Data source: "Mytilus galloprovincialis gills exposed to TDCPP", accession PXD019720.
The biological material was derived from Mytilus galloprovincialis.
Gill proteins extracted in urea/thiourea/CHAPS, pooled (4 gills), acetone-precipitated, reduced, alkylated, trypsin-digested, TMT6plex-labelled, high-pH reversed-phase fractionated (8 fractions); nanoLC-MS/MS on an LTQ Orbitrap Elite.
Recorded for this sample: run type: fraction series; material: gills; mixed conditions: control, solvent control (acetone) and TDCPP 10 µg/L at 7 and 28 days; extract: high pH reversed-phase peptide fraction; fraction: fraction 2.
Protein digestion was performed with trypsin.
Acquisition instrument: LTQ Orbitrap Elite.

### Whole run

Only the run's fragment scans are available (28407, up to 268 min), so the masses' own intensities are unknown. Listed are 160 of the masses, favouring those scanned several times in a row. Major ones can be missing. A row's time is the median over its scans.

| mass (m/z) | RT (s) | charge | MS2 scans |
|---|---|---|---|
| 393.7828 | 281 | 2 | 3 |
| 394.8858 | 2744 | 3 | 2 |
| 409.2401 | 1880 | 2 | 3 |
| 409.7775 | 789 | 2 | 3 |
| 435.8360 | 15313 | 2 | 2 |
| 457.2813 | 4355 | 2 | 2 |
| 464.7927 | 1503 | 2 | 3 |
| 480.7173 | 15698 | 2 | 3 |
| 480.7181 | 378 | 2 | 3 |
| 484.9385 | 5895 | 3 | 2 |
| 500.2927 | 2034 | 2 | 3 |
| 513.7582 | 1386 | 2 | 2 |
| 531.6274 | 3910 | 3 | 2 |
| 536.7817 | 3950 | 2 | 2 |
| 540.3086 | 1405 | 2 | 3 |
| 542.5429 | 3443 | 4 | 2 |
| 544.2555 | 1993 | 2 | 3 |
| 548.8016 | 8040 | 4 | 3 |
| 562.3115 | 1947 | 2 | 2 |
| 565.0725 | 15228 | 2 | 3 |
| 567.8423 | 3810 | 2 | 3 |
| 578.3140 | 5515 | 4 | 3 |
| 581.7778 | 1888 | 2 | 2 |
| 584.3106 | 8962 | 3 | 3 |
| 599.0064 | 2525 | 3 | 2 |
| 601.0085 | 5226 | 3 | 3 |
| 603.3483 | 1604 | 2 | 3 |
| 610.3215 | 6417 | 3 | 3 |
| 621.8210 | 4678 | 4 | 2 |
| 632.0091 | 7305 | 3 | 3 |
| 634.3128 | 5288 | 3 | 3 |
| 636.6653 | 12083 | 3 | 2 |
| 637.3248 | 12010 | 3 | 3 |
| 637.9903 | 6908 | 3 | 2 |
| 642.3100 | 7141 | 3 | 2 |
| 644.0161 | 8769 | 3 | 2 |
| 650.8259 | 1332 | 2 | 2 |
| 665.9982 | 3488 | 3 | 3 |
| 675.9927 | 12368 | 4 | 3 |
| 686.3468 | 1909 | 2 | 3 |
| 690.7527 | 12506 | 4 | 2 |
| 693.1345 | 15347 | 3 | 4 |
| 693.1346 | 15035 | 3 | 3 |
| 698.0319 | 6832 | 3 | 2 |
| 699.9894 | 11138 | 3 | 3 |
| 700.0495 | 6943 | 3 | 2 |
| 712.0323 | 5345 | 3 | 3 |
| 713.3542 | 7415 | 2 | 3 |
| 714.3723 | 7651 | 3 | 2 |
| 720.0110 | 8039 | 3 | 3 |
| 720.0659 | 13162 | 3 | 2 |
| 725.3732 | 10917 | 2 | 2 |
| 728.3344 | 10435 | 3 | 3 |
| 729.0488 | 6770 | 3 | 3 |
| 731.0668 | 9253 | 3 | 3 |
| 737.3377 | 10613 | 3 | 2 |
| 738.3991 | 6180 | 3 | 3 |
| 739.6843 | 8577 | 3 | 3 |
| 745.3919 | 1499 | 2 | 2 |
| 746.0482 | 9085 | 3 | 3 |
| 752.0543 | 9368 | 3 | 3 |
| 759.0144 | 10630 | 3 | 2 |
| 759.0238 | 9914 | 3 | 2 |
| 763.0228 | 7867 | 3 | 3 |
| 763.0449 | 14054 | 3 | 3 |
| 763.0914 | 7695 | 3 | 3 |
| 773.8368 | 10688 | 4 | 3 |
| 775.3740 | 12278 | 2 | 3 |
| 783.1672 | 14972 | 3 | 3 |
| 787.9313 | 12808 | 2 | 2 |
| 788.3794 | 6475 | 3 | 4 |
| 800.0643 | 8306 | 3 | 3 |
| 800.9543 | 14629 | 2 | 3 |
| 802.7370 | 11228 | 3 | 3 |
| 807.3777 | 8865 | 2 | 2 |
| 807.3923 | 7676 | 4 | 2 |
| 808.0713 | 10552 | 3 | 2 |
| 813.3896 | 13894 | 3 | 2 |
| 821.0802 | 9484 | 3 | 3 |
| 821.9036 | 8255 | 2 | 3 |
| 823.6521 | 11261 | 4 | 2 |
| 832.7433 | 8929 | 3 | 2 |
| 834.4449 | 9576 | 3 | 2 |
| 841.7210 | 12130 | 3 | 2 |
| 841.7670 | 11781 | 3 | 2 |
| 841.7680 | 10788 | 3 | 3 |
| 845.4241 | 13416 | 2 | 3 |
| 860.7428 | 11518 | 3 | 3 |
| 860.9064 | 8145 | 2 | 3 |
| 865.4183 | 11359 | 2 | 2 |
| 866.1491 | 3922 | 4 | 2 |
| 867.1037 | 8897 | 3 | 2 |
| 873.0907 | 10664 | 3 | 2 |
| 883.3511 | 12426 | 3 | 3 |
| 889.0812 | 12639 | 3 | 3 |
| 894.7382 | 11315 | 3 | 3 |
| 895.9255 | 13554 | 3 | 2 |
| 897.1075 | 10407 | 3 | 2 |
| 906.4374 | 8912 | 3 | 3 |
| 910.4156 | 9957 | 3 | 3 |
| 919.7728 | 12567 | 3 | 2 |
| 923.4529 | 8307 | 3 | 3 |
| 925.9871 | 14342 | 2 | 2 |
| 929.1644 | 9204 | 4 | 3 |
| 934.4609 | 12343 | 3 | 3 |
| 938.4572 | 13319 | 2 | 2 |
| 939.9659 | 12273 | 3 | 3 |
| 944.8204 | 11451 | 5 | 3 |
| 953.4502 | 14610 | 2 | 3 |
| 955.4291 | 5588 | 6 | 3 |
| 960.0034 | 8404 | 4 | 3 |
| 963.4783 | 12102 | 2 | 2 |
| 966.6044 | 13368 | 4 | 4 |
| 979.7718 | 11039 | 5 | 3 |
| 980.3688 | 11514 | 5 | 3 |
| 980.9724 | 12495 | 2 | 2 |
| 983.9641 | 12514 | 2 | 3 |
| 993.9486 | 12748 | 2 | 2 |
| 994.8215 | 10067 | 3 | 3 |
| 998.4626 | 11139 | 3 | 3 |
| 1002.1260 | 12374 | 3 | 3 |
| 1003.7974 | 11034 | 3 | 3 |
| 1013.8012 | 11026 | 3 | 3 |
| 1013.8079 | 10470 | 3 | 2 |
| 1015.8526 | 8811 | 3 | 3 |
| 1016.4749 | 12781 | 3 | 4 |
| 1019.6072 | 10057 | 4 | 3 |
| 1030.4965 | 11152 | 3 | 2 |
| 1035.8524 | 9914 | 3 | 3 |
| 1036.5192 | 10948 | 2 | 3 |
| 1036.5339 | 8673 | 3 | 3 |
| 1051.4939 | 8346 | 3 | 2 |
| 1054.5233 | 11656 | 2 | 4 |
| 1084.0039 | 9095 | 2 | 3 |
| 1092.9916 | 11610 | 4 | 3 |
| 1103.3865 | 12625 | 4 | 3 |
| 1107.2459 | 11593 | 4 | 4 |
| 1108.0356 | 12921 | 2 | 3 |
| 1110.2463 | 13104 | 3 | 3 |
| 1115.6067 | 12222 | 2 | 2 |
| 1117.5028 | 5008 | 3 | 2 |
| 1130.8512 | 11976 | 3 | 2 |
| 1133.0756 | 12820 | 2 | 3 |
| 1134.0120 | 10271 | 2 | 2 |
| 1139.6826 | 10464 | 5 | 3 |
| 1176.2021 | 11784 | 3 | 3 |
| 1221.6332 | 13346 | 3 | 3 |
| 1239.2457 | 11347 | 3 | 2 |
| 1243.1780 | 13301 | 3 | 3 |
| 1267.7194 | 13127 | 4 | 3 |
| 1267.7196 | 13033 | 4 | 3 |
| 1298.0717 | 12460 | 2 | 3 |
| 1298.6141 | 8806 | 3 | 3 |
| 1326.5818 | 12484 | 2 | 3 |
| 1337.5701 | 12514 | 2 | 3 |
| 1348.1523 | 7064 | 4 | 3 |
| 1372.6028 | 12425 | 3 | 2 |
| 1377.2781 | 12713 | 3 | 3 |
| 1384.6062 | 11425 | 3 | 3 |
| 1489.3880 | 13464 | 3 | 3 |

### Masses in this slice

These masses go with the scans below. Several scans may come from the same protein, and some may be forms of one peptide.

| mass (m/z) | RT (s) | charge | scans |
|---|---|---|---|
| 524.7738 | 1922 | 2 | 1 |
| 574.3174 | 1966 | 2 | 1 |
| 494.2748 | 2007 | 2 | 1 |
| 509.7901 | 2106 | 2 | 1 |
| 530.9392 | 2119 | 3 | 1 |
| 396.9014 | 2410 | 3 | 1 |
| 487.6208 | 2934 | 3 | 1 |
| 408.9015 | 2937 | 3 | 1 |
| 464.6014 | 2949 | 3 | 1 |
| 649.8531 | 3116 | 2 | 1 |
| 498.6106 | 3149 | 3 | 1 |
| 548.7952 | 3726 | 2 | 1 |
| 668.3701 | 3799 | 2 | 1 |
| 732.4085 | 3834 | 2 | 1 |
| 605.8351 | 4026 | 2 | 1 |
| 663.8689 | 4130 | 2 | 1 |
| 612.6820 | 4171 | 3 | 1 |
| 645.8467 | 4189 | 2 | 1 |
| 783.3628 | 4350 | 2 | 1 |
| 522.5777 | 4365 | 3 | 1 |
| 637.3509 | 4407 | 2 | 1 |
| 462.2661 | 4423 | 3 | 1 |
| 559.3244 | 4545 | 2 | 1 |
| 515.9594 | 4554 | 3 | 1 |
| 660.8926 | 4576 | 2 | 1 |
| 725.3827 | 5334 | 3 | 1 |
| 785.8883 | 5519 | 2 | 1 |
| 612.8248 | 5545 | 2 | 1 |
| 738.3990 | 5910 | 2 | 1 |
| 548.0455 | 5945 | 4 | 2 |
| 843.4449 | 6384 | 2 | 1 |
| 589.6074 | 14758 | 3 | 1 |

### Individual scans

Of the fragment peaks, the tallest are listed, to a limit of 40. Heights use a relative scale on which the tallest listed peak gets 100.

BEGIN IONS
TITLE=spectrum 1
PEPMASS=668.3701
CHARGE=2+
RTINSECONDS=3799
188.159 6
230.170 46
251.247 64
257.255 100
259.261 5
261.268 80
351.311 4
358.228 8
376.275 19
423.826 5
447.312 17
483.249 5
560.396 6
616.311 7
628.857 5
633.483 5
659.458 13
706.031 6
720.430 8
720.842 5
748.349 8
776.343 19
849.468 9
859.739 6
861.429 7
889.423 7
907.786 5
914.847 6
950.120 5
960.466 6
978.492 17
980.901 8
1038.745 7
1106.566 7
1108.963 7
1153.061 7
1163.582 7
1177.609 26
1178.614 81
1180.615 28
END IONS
Candidates, best first:
1. (tmt)-EQEC(cam)LAK(tmt) [80%]
2. none of these [20%]
Peak assignments:
ion	m/z
whole tag	230.170
y1	376.275
y2	447.312
y3	560.396
b3	616.311
y4	720.430
a4	748.349
b4	776.343
y5	849.468
a5	861.429
b5	889.423
b6	960.466

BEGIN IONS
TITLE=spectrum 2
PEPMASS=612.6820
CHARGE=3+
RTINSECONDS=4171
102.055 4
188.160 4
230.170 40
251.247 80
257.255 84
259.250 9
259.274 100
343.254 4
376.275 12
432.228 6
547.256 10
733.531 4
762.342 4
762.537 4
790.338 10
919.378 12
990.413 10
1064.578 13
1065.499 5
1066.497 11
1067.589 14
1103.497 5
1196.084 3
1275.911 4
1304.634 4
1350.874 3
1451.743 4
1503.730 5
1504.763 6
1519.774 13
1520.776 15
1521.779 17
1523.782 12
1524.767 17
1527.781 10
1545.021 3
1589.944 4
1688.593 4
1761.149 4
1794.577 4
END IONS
Candidates, best first:
1. (tmt)-SDDNEEALK(tmt)K(tmt) [90%]
Peak assignments:
ion	m/z
imm. E	102.055
whole tag	230.170
y1	376.275
b2	432.228
b3	547.256
y2	733.531
a5	762.342
b5	790.338
b6	919.378
b7	990.413
b8	1103.497

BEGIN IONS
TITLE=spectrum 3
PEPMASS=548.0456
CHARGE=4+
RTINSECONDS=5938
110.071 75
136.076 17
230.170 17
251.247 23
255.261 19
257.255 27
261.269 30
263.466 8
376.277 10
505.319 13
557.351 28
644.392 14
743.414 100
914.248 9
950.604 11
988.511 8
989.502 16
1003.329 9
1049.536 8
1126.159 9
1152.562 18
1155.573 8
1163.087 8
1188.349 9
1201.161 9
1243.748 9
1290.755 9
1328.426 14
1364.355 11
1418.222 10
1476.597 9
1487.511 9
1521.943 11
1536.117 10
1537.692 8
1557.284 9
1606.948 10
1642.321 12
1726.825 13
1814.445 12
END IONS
Candidates, best first:
1. (tmt)-LVDADHYAADEVREK(tmt) [90%]
Peak assignments:
ion	m/z
imm. H	110.071
imm. Y	136.076
whole tag	230.170
y1	376.277
y2	505.319
b3	557.351
y3-NH3	644.392
b5	743.414

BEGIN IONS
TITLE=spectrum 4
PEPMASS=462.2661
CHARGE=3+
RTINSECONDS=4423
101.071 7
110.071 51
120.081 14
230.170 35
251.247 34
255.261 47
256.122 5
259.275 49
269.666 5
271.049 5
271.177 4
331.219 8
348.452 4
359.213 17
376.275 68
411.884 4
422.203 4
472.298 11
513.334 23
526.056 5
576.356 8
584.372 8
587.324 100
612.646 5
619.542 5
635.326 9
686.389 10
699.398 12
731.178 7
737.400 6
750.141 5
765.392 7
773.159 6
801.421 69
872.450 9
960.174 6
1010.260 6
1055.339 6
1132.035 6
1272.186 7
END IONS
Candidates, best first:
1. (tmt)-ELDVDAHK(tmt) [99%]
Peak assignments:
ion	m/z
imm. H	110.071
whole tag	230.170
a1	331.219
b1	359.213
y1	376.275
b2	472.298
y2	513.334
y3	584.372
b3	587.324
b4	686.389
y4	699.398
b5	801.421
b6	872.450

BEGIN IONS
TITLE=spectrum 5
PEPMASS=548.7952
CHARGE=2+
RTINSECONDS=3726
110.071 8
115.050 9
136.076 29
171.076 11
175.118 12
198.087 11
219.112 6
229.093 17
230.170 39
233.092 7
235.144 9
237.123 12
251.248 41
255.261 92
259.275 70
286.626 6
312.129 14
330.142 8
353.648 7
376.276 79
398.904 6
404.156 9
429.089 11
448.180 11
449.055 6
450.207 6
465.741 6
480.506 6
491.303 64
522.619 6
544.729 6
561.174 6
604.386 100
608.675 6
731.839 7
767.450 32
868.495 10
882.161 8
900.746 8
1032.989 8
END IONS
Candidates, best first:
1. GGNTYLDK(tmt) [99%]
Peak assignments:
ion	m/z
b2	115.050
imm. Y	136.076
b3	229.093
whole tag	230.170
b4-H2O	312.129
b4	330.142
y1	376.276
y2	491.303
y3	604.386
y4	767.450
y5	868.495

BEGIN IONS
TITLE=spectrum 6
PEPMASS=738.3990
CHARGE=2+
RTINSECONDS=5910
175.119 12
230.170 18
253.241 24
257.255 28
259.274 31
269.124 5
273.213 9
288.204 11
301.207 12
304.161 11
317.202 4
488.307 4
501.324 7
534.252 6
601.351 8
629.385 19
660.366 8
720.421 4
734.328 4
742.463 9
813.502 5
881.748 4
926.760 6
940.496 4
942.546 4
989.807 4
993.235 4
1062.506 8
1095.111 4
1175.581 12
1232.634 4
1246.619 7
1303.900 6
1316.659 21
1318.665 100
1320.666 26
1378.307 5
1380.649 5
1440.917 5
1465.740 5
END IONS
Candidates, best first:
1. (tmt)-ALSQLAETEER [99%]
Peak assignments:
ion	m/z
y1	175.119
whole tag	230.170
a1	273.213
b1	301.207
y2	304.161
b3	501.324
y4	534.252
b4	629.385
y6	734.328
b5	742.463
b6	813.502
b7	942.546
y9	1062.506
y10	1175.581

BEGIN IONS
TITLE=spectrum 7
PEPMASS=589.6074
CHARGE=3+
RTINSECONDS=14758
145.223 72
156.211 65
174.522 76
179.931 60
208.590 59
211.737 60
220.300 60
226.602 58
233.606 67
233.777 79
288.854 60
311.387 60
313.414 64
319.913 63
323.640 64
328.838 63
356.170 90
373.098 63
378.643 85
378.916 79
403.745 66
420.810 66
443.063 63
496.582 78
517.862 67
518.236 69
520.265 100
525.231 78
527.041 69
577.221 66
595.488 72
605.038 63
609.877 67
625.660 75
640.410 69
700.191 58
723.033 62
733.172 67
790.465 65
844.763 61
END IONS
Candidates, best first: unknown

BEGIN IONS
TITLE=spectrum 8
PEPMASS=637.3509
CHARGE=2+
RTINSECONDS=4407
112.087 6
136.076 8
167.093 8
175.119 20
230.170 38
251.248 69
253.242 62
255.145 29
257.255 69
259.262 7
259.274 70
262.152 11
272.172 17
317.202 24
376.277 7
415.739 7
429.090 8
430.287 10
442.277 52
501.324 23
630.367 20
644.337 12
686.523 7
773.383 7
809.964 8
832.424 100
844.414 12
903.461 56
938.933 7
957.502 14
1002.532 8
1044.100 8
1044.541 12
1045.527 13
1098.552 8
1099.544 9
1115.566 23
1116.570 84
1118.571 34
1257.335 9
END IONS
Candidates, best first:
1. (tmt)-SIAESDAVPR [99%]
Peak assignments:
ion	m/z
imm. R-NH3	112.087
y1	175.119
whole tag	230.170
y2-NH3	255.145
y2	272.172
b1	317.202
b2	430.287
y4	442.277
b3	501.324
b4	630.367
y6	644.337
y7	773.383
b6	832.424
y8	844.414
b7	903.461
y9	957.502
b8	1002.532

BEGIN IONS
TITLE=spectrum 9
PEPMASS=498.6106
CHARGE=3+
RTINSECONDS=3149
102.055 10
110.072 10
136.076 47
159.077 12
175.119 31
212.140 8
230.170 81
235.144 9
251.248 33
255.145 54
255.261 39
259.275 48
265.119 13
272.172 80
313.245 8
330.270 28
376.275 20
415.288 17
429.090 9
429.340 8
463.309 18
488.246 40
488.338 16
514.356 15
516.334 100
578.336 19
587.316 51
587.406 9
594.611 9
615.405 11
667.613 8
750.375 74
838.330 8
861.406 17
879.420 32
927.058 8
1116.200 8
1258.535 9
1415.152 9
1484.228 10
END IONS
Candidates, best first:
1. TGK(tmt)VEYVSEPR [99%]
Peak assignments:
ion	m/z
imm. E	102.055
imm. Y	136.076
b2	159.077
y1	175.119
whole tag	230.170
y2-NH3	255.145
y2	272.172
internal GK(tmt)	415.288
y4	488.246
a3	488.338
internal GK(tmt)V	514.356
b3	516.334
y5	587.316
a4	587.406
b4	615.405
y6	750.375
y7-H2O	861.406
y7	879.420

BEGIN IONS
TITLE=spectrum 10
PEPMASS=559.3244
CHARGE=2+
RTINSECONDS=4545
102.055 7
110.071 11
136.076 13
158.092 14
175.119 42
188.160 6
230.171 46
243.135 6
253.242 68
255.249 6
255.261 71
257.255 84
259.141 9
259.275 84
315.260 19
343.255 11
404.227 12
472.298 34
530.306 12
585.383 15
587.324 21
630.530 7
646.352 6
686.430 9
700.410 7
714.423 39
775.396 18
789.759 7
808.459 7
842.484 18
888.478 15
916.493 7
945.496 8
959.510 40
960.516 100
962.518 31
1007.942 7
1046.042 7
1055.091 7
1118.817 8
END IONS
Candidates, best first:
1. (tmt)-IEIEQTR [99%]
Peak assignments:
ion	m/z
imm. E	102.055
y1-NH3	158.092
y1	175.119
whole tag	230.171
y2-NH3	259.141
a1	315.260
b1	343.255
y3	404.227
b2	472.298
b3	585.383
y5	646.352
a4	686.430
b4	714.423
y6	775.396
b5	842.484

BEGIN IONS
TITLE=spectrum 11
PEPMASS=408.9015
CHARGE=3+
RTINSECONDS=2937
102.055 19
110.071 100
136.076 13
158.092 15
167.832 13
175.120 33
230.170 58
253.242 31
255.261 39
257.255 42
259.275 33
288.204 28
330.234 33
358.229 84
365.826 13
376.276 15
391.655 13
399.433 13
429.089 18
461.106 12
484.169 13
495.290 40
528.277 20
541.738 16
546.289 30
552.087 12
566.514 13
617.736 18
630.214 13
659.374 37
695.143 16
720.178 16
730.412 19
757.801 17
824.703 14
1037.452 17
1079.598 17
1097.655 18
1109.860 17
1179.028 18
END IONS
Candidates, best first:
1. (tmt)-QHAIEELR [95%]
Peak assignments:
ion	m/z
imm. E	102.055
imm. H	110.071
y1-NH3	158.092
y1	175.120
whole tag	230.170
y2	288.204
a1	330.234
b1	358.229
b2	495.290
y4-H2O	528.277
y4	546.289
y5	659.374
y6	730.412

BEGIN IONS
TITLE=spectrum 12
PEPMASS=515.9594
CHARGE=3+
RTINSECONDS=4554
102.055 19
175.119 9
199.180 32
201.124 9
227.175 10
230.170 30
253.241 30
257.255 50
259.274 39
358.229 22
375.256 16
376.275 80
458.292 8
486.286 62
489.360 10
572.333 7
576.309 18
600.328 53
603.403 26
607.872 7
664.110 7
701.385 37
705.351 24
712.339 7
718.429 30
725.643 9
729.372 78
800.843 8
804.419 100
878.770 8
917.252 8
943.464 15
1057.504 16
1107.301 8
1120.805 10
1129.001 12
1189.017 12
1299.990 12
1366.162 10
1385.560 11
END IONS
Candidates, best first:
1. (tmt)-QQNEVDNLK(tmt) [99%]
Peak assignments:
ion	m/z
imm. E	102.055
whole tag	230.170
b1	358.229
y1	376.275
a2	458.292
b2	486.286
y2	489.360
a3	572.333
b3	600.328
y3	603.403
b4-NH3	712.339
y4	718.429
b4	729.372
b6	943.464
b7	1057.504

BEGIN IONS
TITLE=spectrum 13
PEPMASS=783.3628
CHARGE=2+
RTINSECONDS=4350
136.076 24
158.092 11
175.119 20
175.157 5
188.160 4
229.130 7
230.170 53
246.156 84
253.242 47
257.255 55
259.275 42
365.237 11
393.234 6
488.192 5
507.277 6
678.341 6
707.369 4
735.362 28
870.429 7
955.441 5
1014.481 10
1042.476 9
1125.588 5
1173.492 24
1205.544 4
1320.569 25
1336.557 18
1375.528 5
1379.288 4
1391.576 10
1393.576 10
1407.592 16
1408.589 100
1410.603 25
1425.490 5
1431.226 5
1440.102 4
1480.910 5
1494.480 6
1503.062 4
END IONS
Candidates, best first:
1. (tmt)-YGGGGGGYGSYDAR [99%]
Peak assignments:
ion	m/z
imm. Y	136.076
y1-NH3	158.092
y1	175.119
y2-NH3	229.130
whole tag	230.170
y2	246.156
a1	365.237
b1	393.234
b3	507.277
b6	678.341
a7	707.369
b7	735.362
b9	955.441
a10	1014.481
b10	1042.476
y13	1173.492
b11	1205.544
b12	1320.569

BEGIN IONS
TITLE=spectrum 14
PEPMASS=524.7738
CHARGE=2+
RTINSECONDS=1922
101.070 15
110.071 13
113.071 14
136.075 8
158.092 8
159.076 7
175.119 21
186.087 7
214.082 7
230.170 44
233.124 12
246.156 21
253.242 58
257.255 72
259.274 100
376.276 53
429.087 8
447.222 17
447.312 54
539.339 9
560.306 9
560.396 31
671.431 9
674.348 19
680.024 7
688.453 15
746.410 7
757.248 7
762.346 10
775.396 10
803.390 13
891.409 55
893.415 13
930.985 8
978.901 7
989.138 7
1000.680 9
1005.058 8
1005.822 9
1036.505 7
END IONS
Candidates, best first:
1. (tmt)-GC(cam)INEAR [90%]
Peak assignments:
ion	m/z
y1-NH3	158.092
y1	175.119
whole tag	230.170
y2	246.156
b2	447.222
b3	560.306
b4	674.348
a5	775.396
b5	803.390

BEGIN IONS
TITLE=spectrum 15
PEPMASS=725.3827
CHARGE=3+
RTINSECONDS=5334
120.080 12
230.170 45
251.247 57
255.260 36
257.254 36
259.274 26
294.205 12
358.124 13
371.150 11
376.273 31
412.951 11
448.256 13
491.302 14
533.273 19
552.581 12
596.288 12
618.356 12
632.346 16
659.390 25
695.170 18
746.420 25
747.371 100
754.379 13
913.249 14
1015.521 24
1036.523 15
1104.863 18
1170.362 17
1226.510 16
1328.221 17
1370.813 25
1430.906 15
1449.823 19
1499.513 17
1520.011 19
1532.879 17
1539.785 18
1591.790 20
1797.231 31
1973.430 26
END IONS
Candidates, best first:
1. (tmt)-ESSVDPVAQQSASPADK(tmt) [90%]
Peak assignments:
ion	m/z
whole tag	230.170
y1	376.273
y2	491.302
b3	533.273
b4	632.346
y4	659.390
y5	746.420
b5	747.371
y8-NH3	1015.521

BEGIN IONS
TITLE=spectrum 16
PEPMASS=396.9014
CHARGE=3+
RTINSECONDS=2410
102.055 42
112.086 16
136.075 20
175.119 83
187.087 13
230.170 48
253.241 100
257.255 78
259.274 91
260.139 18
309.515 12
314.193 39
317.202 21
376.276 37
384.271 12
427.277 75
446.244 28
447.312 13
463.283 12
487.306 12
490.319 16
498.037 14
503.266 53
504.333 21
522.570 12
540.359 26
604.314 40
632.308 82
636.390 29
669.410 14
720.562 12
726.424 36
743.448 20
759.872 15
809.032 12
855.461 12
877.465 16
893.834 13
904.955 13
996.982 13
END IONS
Candidates, best first:
1. (tmt)-SEGEIIRR [85%]
2. none of these [15%]
Peak assignments:
ion	m/z
imm. E	102.055
imm. R-NH3	112.086
y1	175.119
whole tag	230.170
y2-NH3	314.193
b1	317.202
y3-NH3	427.277
b2	446.244
b3	503.266
y4-NH3	540.359
a4	604.314
b4	632.308
y5-NH3	669.410
y6-NH3	726.424
y6	743.448
y7-NH3	855.461

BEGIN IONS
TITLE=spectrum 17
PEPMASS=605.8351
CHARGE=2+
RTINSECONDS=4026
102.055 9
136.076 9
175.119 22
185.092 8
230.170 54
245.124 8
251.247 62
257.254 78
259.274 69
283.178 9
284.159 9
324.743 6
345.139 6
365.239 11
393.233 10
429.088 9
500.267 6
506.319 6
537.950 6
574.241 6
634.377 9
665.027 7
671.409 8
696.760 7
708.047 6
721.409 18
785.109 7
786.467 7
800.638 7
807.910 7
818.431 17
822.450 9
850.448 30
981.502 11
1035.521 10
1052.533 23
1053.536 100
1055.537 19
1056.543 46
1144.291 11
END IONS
Candidates, best first:
1. (tmt)-YIQSEVSR [98%]
Peak assignments:
ion	m/z
imm. E	102.055
imm. Y	136.076
y1	175.119
whole tag	230.170
y2-NH3	245.124
a1	365.239
b1	393.233
b2	506.319
b3	634.377
b4	721.409
y7	818.431
a5	822.450
b5	850.448

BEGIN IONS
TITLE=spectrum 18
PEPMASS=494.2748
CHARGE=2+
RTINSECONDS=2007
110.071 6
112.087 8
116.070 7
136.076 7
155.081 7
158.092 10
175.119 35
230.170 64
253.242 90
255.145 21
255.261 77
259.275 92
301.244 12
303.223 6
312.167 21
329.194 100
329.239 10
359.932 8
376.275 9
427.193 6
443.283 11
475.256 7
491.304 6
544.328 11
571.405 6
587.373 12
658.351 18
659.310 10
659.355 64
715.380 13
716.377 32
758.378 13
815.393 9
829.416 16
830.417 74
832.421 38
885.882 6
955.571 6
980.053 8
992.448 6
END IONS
Candidates, best first:
1. (tmt)-VNTDGPR [98%]
Peak assignments:
ion	m/z
imm. R-NH3	112.087
y1-NH3	158.092
y1	175.119
whole tag	230.170
y2-NH3	255.145
a1	301.244
y3-NH3	312.167
y3	329.194
b1	329.239
y4-NH3	427.193
b2	443.283
b3	544.328
y6	659.310
b4	659.355
b5	716.377

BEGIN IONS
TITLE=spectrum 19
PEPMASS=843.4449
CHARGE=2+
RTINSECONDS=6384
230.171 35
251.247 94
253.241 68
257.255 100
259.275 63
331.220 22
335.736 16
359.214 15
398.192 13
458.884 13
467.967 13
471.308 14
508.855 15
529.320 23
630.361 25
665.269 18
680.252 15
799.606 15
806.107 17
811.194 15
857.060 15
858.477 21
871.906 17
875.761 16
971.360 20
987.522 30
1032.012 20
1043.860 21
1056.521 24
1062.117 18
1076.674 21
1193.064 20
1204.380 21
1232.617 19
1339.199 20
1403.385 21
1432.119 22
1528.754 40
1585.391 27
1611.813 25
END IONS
Candidates, best first:
1. (tmt)-EGITVEEYC(cam)K(tmt) [98%]
Peak assignments:
ion	m/z
whole tag	230.171
a1	331.220
b1	359.214
b3	529.320
b4	630.361
b6	858.477
b7	987.522
y6	1056.521

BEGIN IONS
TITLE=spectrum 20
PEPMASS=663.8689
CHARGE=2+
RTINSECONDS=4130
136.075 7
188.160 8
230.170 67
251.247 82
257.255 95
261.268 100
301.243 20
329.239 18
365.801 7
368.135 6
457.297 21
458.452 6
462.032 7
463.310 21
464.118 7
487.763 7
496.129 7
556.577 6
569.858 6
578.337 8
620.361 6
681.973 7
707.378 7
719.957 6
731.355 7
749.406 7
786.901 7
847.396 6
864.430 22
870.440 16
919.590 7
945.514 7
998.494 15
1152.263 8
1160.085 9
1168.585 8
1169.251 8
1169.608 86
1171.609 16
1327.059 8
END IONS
Candidates, best first:
1. (tmt)-VQYEDSK(tmt) [98%]
Peak assignments:
ion	m/z
imm. Y	136.075
whole tag	230.170
a1	301.243
b1	329.239
b2	457.297
y2	463.310
y3	578.337
b3	620.361
y4	707.378
b4	749.406
b5	864.430
y5	870.440
y6	998.494

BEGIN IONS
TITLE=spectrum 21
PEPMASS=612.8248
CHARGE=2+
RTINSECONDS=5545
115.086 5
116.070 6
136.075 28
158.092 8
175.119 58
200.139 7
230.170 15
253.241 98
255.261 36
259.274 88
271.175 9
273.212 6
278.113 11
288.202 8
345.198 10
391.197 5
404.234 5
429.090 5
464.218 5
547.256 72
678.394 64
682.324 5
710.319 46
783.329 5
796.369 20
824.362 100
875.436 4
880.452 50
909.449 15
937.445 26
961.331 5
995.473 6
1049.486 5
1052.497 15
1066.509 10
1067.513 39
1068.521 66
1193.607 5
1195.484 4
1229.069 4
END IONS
Candidates, best first:
1. (tmt)-DSDYNLIR [99%]
Peak assignments:
ion	m/z
imm. Y	136.075
y1-NH3	158.092
y1	175.119
whole tag	230.170
y2-NH3	271.175
internal YN	278.113
y2	288.202
b1	345.198
internal YNL	391.197
a2	404.234
b3	547.256
y5	678.394
a4	682.324
b4	710.319
a5	796.369
b5	824.362
y7	880.452
a6	909.449
b6	937.445

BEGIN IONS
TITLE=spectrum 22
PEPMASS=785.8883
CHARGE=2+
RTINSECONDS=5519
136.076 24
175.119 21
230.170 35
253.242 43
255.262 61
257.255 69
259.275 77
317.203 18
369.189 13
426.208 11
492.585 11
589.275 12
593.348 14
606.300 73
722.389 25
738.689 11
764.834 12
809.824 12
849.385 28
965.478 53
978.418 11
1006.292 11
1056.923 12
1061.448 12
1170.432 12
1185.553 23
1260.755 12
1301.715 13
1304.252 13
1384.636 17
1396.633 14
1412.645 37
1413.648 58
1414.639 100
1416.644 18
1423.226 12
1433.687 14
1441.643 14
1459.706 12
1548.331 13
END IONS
Candidates, best first:
1. (tmt)-SYLEQDYGPNR [99%]
Peak assignments:
ion	m/z
imm. Y	136.076
y1	175.119
whole tag	230.170
b1	317.203
y3-NH3	369.189
y4-NH3	426.208
y5-NH3	589.275
b3	593.348
y5	606.300
b4	722.389
y7	849.385
b6	965.478
y8	978.418
b8	1185.553
b10	1396.633

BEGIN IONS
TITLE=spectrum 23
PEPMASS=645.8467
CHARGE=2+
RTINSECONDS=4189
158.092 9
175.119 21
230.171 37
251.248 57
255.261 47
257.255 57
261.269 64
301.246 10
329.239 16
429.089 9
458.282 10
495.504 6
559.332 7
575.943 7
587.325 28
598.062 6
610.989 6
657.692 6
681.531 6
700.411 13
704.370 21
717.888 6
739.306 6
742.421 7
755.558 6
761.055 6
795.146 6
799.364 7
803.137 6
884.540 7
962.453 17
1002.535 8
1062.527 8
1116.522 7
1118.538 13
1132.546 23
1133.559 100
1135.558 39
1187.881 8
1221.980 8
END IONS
Candidates, best first:
1. (tmt)-VEELTNSNR [99%]
Peak assignments:
ion	m/z
y1-NH3	158.092
y1	175.119
whole tag	230.171
a1	301.246
b1	329.239
b2	458.282
a3	559.332
b3	587.325
b4	700.411
y6	704.370
y8	962.453
b7	1002.535

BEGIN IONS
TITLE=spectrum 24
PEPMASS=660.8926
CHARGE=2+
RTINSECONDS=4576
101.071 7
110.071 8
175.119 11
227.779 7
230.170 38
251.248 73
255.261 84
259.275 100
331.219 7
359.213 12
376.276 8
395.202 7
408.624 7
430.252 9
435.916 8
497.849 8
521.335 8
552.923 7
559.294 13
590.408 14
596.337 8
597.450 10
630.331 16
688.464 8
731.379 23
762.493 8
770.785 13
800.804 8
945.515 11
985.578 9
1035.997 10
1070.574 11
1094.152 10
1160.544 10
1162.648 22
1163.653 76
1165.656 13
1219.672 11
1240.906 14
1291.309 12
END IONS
Candidates, best first:
1. (tmt)-EAEATLTK(tmt) [98%]
Peak assignments:
ion	m/z
whole tag	230.170
a1	331.219
b1	359.213
y1	376.276
b2	430.252
b3	559.294
y3	590.408
b4	630.331
b5	731.379
y5	762.493
b7	945.515

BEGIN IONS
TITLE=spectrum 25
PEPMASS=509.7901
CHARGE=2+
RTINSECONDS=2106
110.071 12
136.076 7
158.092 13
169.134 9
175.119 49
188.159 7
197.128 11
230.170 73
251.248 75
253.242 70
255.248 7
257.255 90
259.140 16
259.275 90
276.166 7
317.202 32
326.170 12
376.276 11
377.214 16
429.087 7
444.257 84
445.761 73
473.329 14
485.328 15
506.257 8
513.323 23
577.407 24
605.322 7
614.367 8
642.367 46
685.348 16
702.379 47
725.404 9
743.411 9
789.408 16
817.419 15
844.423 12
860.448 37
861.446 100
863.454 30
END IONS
Candidates, best first:
1. (tmt)-SPVETTR [95%]
Peak assignments:
ion	m/z
y1-NH3	158.092
y1	175.119
whole tag	230.170
y2-NH3	259.140
y2	276.166
b1	317.202
internal PVE	326.170
y3	377.214
a3	485.328
y4	506.257
b3	513.323
y5	605.322
a4	614.367
b4	642.367
y6-NH3	685.348
y6	702.379
b5-H2O	725.404
b5	743.411

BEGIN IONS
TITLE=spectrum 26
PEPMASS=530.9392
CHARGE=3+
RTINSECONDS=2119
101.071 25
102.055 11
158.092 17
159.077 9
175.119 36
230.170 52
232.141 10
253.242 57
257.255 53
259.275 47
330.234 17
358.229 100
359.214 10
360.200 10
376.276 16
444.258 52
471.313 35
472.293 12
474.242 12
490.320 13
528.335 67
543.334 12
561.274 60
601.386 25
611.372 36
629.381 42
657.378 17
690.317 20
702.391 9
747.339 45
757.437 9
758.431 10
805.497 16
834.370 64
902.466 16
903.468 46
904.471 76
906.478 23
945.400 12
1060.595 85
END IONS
Candidates, best first:
1. (tmt)-QIGTQSGESNQGR [99%]
Peak assignments:
ion	m/z
imm. Q	101.071
imm. E	102.055
y1-NH3	158.092
internal GT	159.077
y1	175.119
whole tag	230.170
y2	232.141
a1	330.234
b1	358.229
y3	360.200
b2	471.313
y4	474.242
b3	528.335
y5	561.274
a4	601.386
b4-H2O	611.372
b4	629.381
y6	690.317
y7	747.339
b5	757.437
y8	834.370
y9-NH3	945.400

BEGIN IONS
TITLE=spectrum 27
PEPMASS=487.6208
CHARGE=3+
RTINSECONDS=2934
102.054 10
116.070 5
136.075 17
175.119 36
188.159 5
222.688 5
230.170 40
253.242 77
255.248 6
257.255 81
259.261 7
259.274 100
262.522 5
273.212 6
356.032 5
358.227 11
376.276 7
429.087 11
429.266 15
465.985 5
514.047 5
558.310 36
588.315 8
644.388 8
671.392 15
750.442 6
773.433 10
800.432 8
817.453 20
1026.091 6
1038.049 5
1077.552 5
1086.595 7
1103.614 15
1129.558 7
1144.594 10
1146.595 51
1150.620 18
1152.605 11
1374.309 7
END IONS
Candidates, best first:
1. (tmt)-QAELEK(tmt)ER [99%]
Peak assignments:
ion	m/z
imm. E	102.054
y1	175.119
whole tag	230.170
b1	358.227
b2	429.266
b3	558.310
y3-NH3	644.388
b4	671.392
y4-NH3	773.433
b5	800.432
y7-NH3	1086.595
y7	1103.614

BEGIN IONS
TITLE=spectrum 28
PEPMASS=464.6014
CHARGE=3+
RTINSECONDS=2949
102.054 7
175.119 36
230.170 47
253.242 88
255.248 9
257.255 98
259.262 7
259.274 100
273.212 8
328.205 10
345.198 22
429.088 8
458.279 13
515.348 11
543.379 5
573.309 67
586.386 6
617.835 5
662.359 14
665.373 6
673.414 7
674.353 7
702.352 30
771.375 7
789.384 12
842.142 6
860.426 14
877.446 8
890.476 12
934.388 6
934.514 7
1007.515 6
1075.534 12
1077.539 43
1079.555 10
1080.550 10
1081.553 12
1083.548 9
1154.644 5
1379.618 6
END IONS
Candidates, best first:
1. (tmt)-DLDESAK(tmt)R [98%]
Peak assignments:
ion	m/z
imm. E	102.054
y1	175.119
whole tag	230.170
b1	345.198
b2	458.279
y2-NH3	515.348
b3	573.309
y3-NH3	586.386
y4-NH3	673.414
a4	674.353
b4	702.352
b5-H2O	771.375
b5	789.384
b6	860.426
y6	934.514

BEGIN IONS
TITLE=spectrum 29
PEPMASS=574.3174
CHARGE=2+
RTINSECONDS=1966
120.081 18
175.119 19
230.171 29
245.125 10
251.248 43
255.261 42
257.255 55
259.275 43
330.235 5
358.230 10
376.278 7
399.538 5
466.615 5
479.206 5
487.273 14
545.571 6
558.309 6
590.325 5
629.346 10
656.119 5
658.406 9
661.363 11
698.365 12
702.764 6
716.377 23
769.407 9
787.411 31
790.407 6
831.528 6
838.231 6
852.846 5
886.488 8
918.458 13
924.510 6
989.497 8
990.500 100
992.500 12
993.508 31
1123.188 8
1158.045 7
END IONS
Candidates, best first:
1. (tmt)-QEAASAVSR [99%]
Peak assignments:
ion	m/z
y1	175.119
whole tag	230.171
y2-NH3	245.125
a1	330.235
b1	358.230
b2	487.273
b3	558.309
y6	590.325
b4	629.346
y7	661.363
b5-H2O	698.365
b5	716.377
b6-H2O	769.407
b6	787.411
y8	790.407
b7	886.488

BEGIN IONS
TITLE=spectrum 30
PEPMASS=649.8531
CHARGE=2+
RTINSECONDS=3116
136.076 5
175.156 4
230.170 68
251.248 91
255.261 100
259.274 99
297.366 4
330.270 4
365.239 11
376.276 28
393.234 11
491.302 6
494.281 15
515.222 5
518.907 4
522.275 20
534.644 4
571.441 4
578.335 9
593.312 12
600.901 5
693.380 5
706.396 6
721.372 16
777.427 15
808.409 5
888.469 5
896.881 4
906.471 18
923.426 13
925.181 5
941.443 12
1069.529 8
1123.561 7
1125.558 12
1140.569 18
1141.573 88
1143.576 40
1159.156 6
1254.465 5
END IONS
Candidates, best first:
1. (tmt)-YEAQSDK(tmt) [99%]
Peak assignments:
ion	m/z
imm. Y	136.076
whole tag	230.170
a1	365.239
y1	376.276
b1	393.234
y2	491.302
a2	494.281
b2	522.275
y3	578.335
b3	593.312
a4	693.380
y4	706.396
b4	721.372
y5	777.427
b5	808.409
y6-H2O	888.469
y6	906.471
b6	923.426

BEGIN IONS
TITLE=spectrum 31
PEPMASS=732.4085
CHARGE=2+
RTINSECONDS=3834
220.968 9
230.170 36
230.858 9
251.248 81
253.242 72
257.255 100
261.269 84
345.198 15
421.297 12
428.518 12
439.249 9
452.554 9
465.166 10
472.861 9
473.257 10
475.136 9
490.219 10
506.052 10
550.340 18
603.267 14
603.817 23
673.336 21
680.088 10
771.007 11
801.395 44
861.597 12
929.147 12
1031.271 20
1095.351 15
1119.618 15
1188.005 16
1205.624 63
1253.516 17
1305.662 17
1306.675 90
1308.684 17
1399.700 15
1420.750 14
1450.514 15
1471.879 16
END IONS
Candidates, best first:
1. (tmt)-DQAEQISSK(tmt) [90%]
Peak assignments:
ion	m/z
whole tag	230.170
b1	345.198
b2	473.257
y3	550.340
b4	673.336
b5	801.395
y8	1119.618

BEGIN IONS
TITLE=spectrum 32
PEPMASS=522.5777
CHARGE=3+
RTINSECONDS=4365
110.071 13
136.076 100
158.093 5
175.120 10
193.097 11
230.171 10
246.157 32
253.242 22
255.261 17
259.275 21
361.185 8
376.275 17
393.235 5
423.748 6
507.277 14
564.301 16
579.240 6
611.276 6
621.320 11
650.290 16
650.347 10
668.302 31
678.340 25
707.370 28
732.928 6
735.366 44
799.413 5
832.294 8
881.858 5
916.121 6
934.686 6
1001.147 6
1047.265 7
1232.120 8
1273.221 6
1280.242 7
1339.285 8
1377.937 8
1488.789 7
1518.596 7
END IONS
Same neutral mass as scan 13, at another charge and at about the same time. Shared peaks include that scan's b1, b3, b6, b7, y1 and y2.
Candidates, best first:
1. (tmt)-YGGGGGGYGSYDAR [99%]
Peak assignments:
ion	m/z
imm. Y	136.076
y1-NH3	158.093
y1	175.120
whole tag	230.171
y2	246.157
y3	361.185
b1	393.235
b3	507.277
b4	564.301
y5	611.276
b5	621.320
y6-H2O	650.290
a6	650.347
y6	668.302
b6	678.340
a7	707.370
b7	735.366

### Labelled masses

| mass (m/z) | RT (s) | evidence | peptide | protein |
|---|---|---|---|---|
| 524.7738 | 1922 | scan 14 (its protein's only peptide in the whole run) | (tmt)-GC(cam)INEAR | RNA polymerase-associated protein CTR9 (A0A8B6HP61) (rests on one peptide) |
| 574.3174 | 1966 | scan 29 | (tmt)-QEAASAVSR | VWFA domain-containing protein (A0A8B6CB10) |
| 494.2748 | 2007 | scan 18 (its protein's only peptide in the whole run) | (tmt)-VNTDGPR | Synaptosomal-associated protein (A0A8B6G963) (rests on one peptide) |
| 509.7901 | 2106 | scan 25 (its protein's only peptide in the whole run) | (tmt)-SPVETTR | Tubulin-specific chaperone D (A0A8B6GFI1) (rests on one peptide) |
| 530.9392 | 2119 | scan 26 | (tmt)-QIGTQSGESNQGR | LIM zinc-binding domain-containing protein (A0A8B6GV25) |
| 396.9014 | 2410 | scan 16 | (tmt)-SEGEIIRR | Coiled-coil domain-containing protein 40 (A0A8B6EYH3) |
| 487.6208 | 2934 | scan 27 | (tmt)-QAELEK(tmt)ER | Glucosidase 2 subunit beta (A0A8B6BHJ8) |
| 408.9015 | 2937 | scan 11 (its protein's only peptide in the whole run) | (tmt)-QHAIEELR | Phosphoinositide 3-kinase adapter protein 1 (A0A8B6E0P2) (rests on one peptide) |
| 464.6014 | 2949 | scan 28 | (tmt)-DLDESAK(tmt)R | Spectrin alpha (A0A8B6D810) |
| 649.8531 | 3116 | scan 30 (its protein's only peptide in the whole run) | (tmt)-YEAQSDK(tmt) | vesicle-fusing ATPase (A0A8B6GF72) (rests on one peptide) |
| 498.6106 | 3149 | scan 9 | TGK(tmt)VEYVSEPR | LIM zinc-binding domain-containing protein (A0A8B6GV25) |
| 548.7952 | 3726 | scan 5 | GGNTYLDK(tmt) | VWFA domain-containing protein (A0A8B6CB10) |
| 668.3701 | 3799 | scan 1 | (tmt)-EQEC(cam)LAK(tmt) (uncertain) | Calponin-homology (CH) domain-containing protein (A0A8B6CJY6), if the peptide is right |
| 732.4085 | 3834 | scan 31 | (tmt)-DQAEQISSK(tmt) | Spectrin alpha (A0A8B6D810) |
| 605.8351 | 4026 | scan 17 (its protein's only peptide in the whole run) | (tmt)-YIQSEVSR | Sperm-associated antigen 17 (A0A8B6EU46) (rests on one peptide) |
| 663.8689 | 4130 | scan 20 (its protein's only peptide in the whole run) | (tmt)-VQYEDSK(tmt) | Poly [ADP-ribose] polymerase (A0A8B6CDI4) (rests on one peptide) |
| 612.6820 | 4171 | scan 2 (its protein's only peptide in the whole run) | (tmt)-SDDNEEALK(tmt)K(tmt) | Adenylate kinase (A0A8B6GKD6) (rests on one peptide) |
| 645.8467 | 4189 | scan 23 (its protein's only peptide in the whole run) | (tmt)-VEELTNSNR | Leucine-rich repeat flightless-interacting protein 2 (A0A8B6DWI0) (rests on one peptide) |
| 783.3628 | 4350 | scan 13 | (tmt)-YGGGGGGYGSYDAR | RNA-binding protein 4 (A0A8B6FIE8) |
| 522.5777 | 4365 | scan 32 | (tmt)-YGGGGGGYGSYDAR | RNA-binding protein 4 (A0A8B6FIE8) |
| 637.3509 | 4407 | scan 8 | (tmt)-SIAESDAVPR | Calponin-homology (CH) domain-containing protein (A0A8B6CJY6) |
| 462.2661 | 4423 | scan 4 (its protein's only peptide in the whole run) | (tmt)-ELDVDAHK(tmt) | FYVE-type domain-containing protein (A0A8B6FMB9) (rests on one peptide) |
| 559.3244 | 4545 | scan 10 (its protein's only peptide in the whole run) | (tmt)-IEIEQTR | Acyl-CoA dehydrogenase family member 10 (A0A8B6H501) (rests on one peptide) |
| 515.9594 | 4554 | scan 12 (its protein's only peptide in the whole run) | (tmt)-QQNEVDNLK(tmt) | UspA domain-containing protein (A0A8B6GA85) (rests on one peptide) |
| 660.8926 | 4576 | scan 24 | (tmt)-EAEATLTK(tmt) | Sorting nexin-2 (A0A8B6DEG7) |
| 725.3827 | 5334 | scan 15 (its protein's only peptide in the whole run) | (tmt)-ESSVDPVAQQSASPADK(tmt) | Extended synaptotagmin-2 (A0A8B6FLN2) (rests on one peptide) |
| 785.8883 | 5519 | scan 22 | (tmt)-SYLEQDYGPNR | Glucosidase 2 subunit beta (A0A8B6BHJ8) |
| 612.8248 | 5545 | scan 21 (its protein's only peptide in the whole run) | (tmt)-DSDYNLIR | Uncharacterized protein (A0A8B6DP45) (rests on one peptide) |
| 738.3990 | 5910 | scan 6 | (tmt)-ALSQLAETEER | Sorting nexin-2 (A0A8B6DEG7) |
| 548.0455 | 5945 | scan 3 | (tmt)-LVDADHYAADEVREK(tmt) | Spectrin alpha (A0A8B6D810) |
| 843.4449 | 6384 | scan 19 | (tmt)-EGITVEEYC(cam)K(tmt) | Calmodulin (A0A8B6HRY0) |
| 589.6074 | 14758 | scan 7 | unknown | - |

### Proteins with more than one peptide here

- Scans 3, 28 and 31: 3 peptides of Spectrin alpha (MGAL_10B045158, A0A8B6D810). These scans cover residues 330-338, 430-444 and 1250-1257 of its 2423 residues.
- Scans 5 and 29: 2 peptides of VWFA domain-containing protein (MGAL_10B052808, A0A8B6CB10). These scans cover residues 323-331 and 336-343 of its 443 residues.
- Scans 6 and 24: 2 peptides of Sorting nexin-2 (MGAL_10B019760, A0A8B6DEG7). These scans cover residues 370-380 and 426-433 of its 526 residues.
- Scans 9 and 26: 2 peptides of LIM zinc-binding domain-containing protein (MGAL_10B005440, A0A8B6GV25). These scans cover residues 193-205 and 258-268 of its 700 residues.
- Scans 22 and 27: 2 peptides of Glucosidase 2 subunit beta (MGAL_10B008376, A0A8B6BHJ8). These scans cover residues 168-175 and 429-439 of its 559 residues.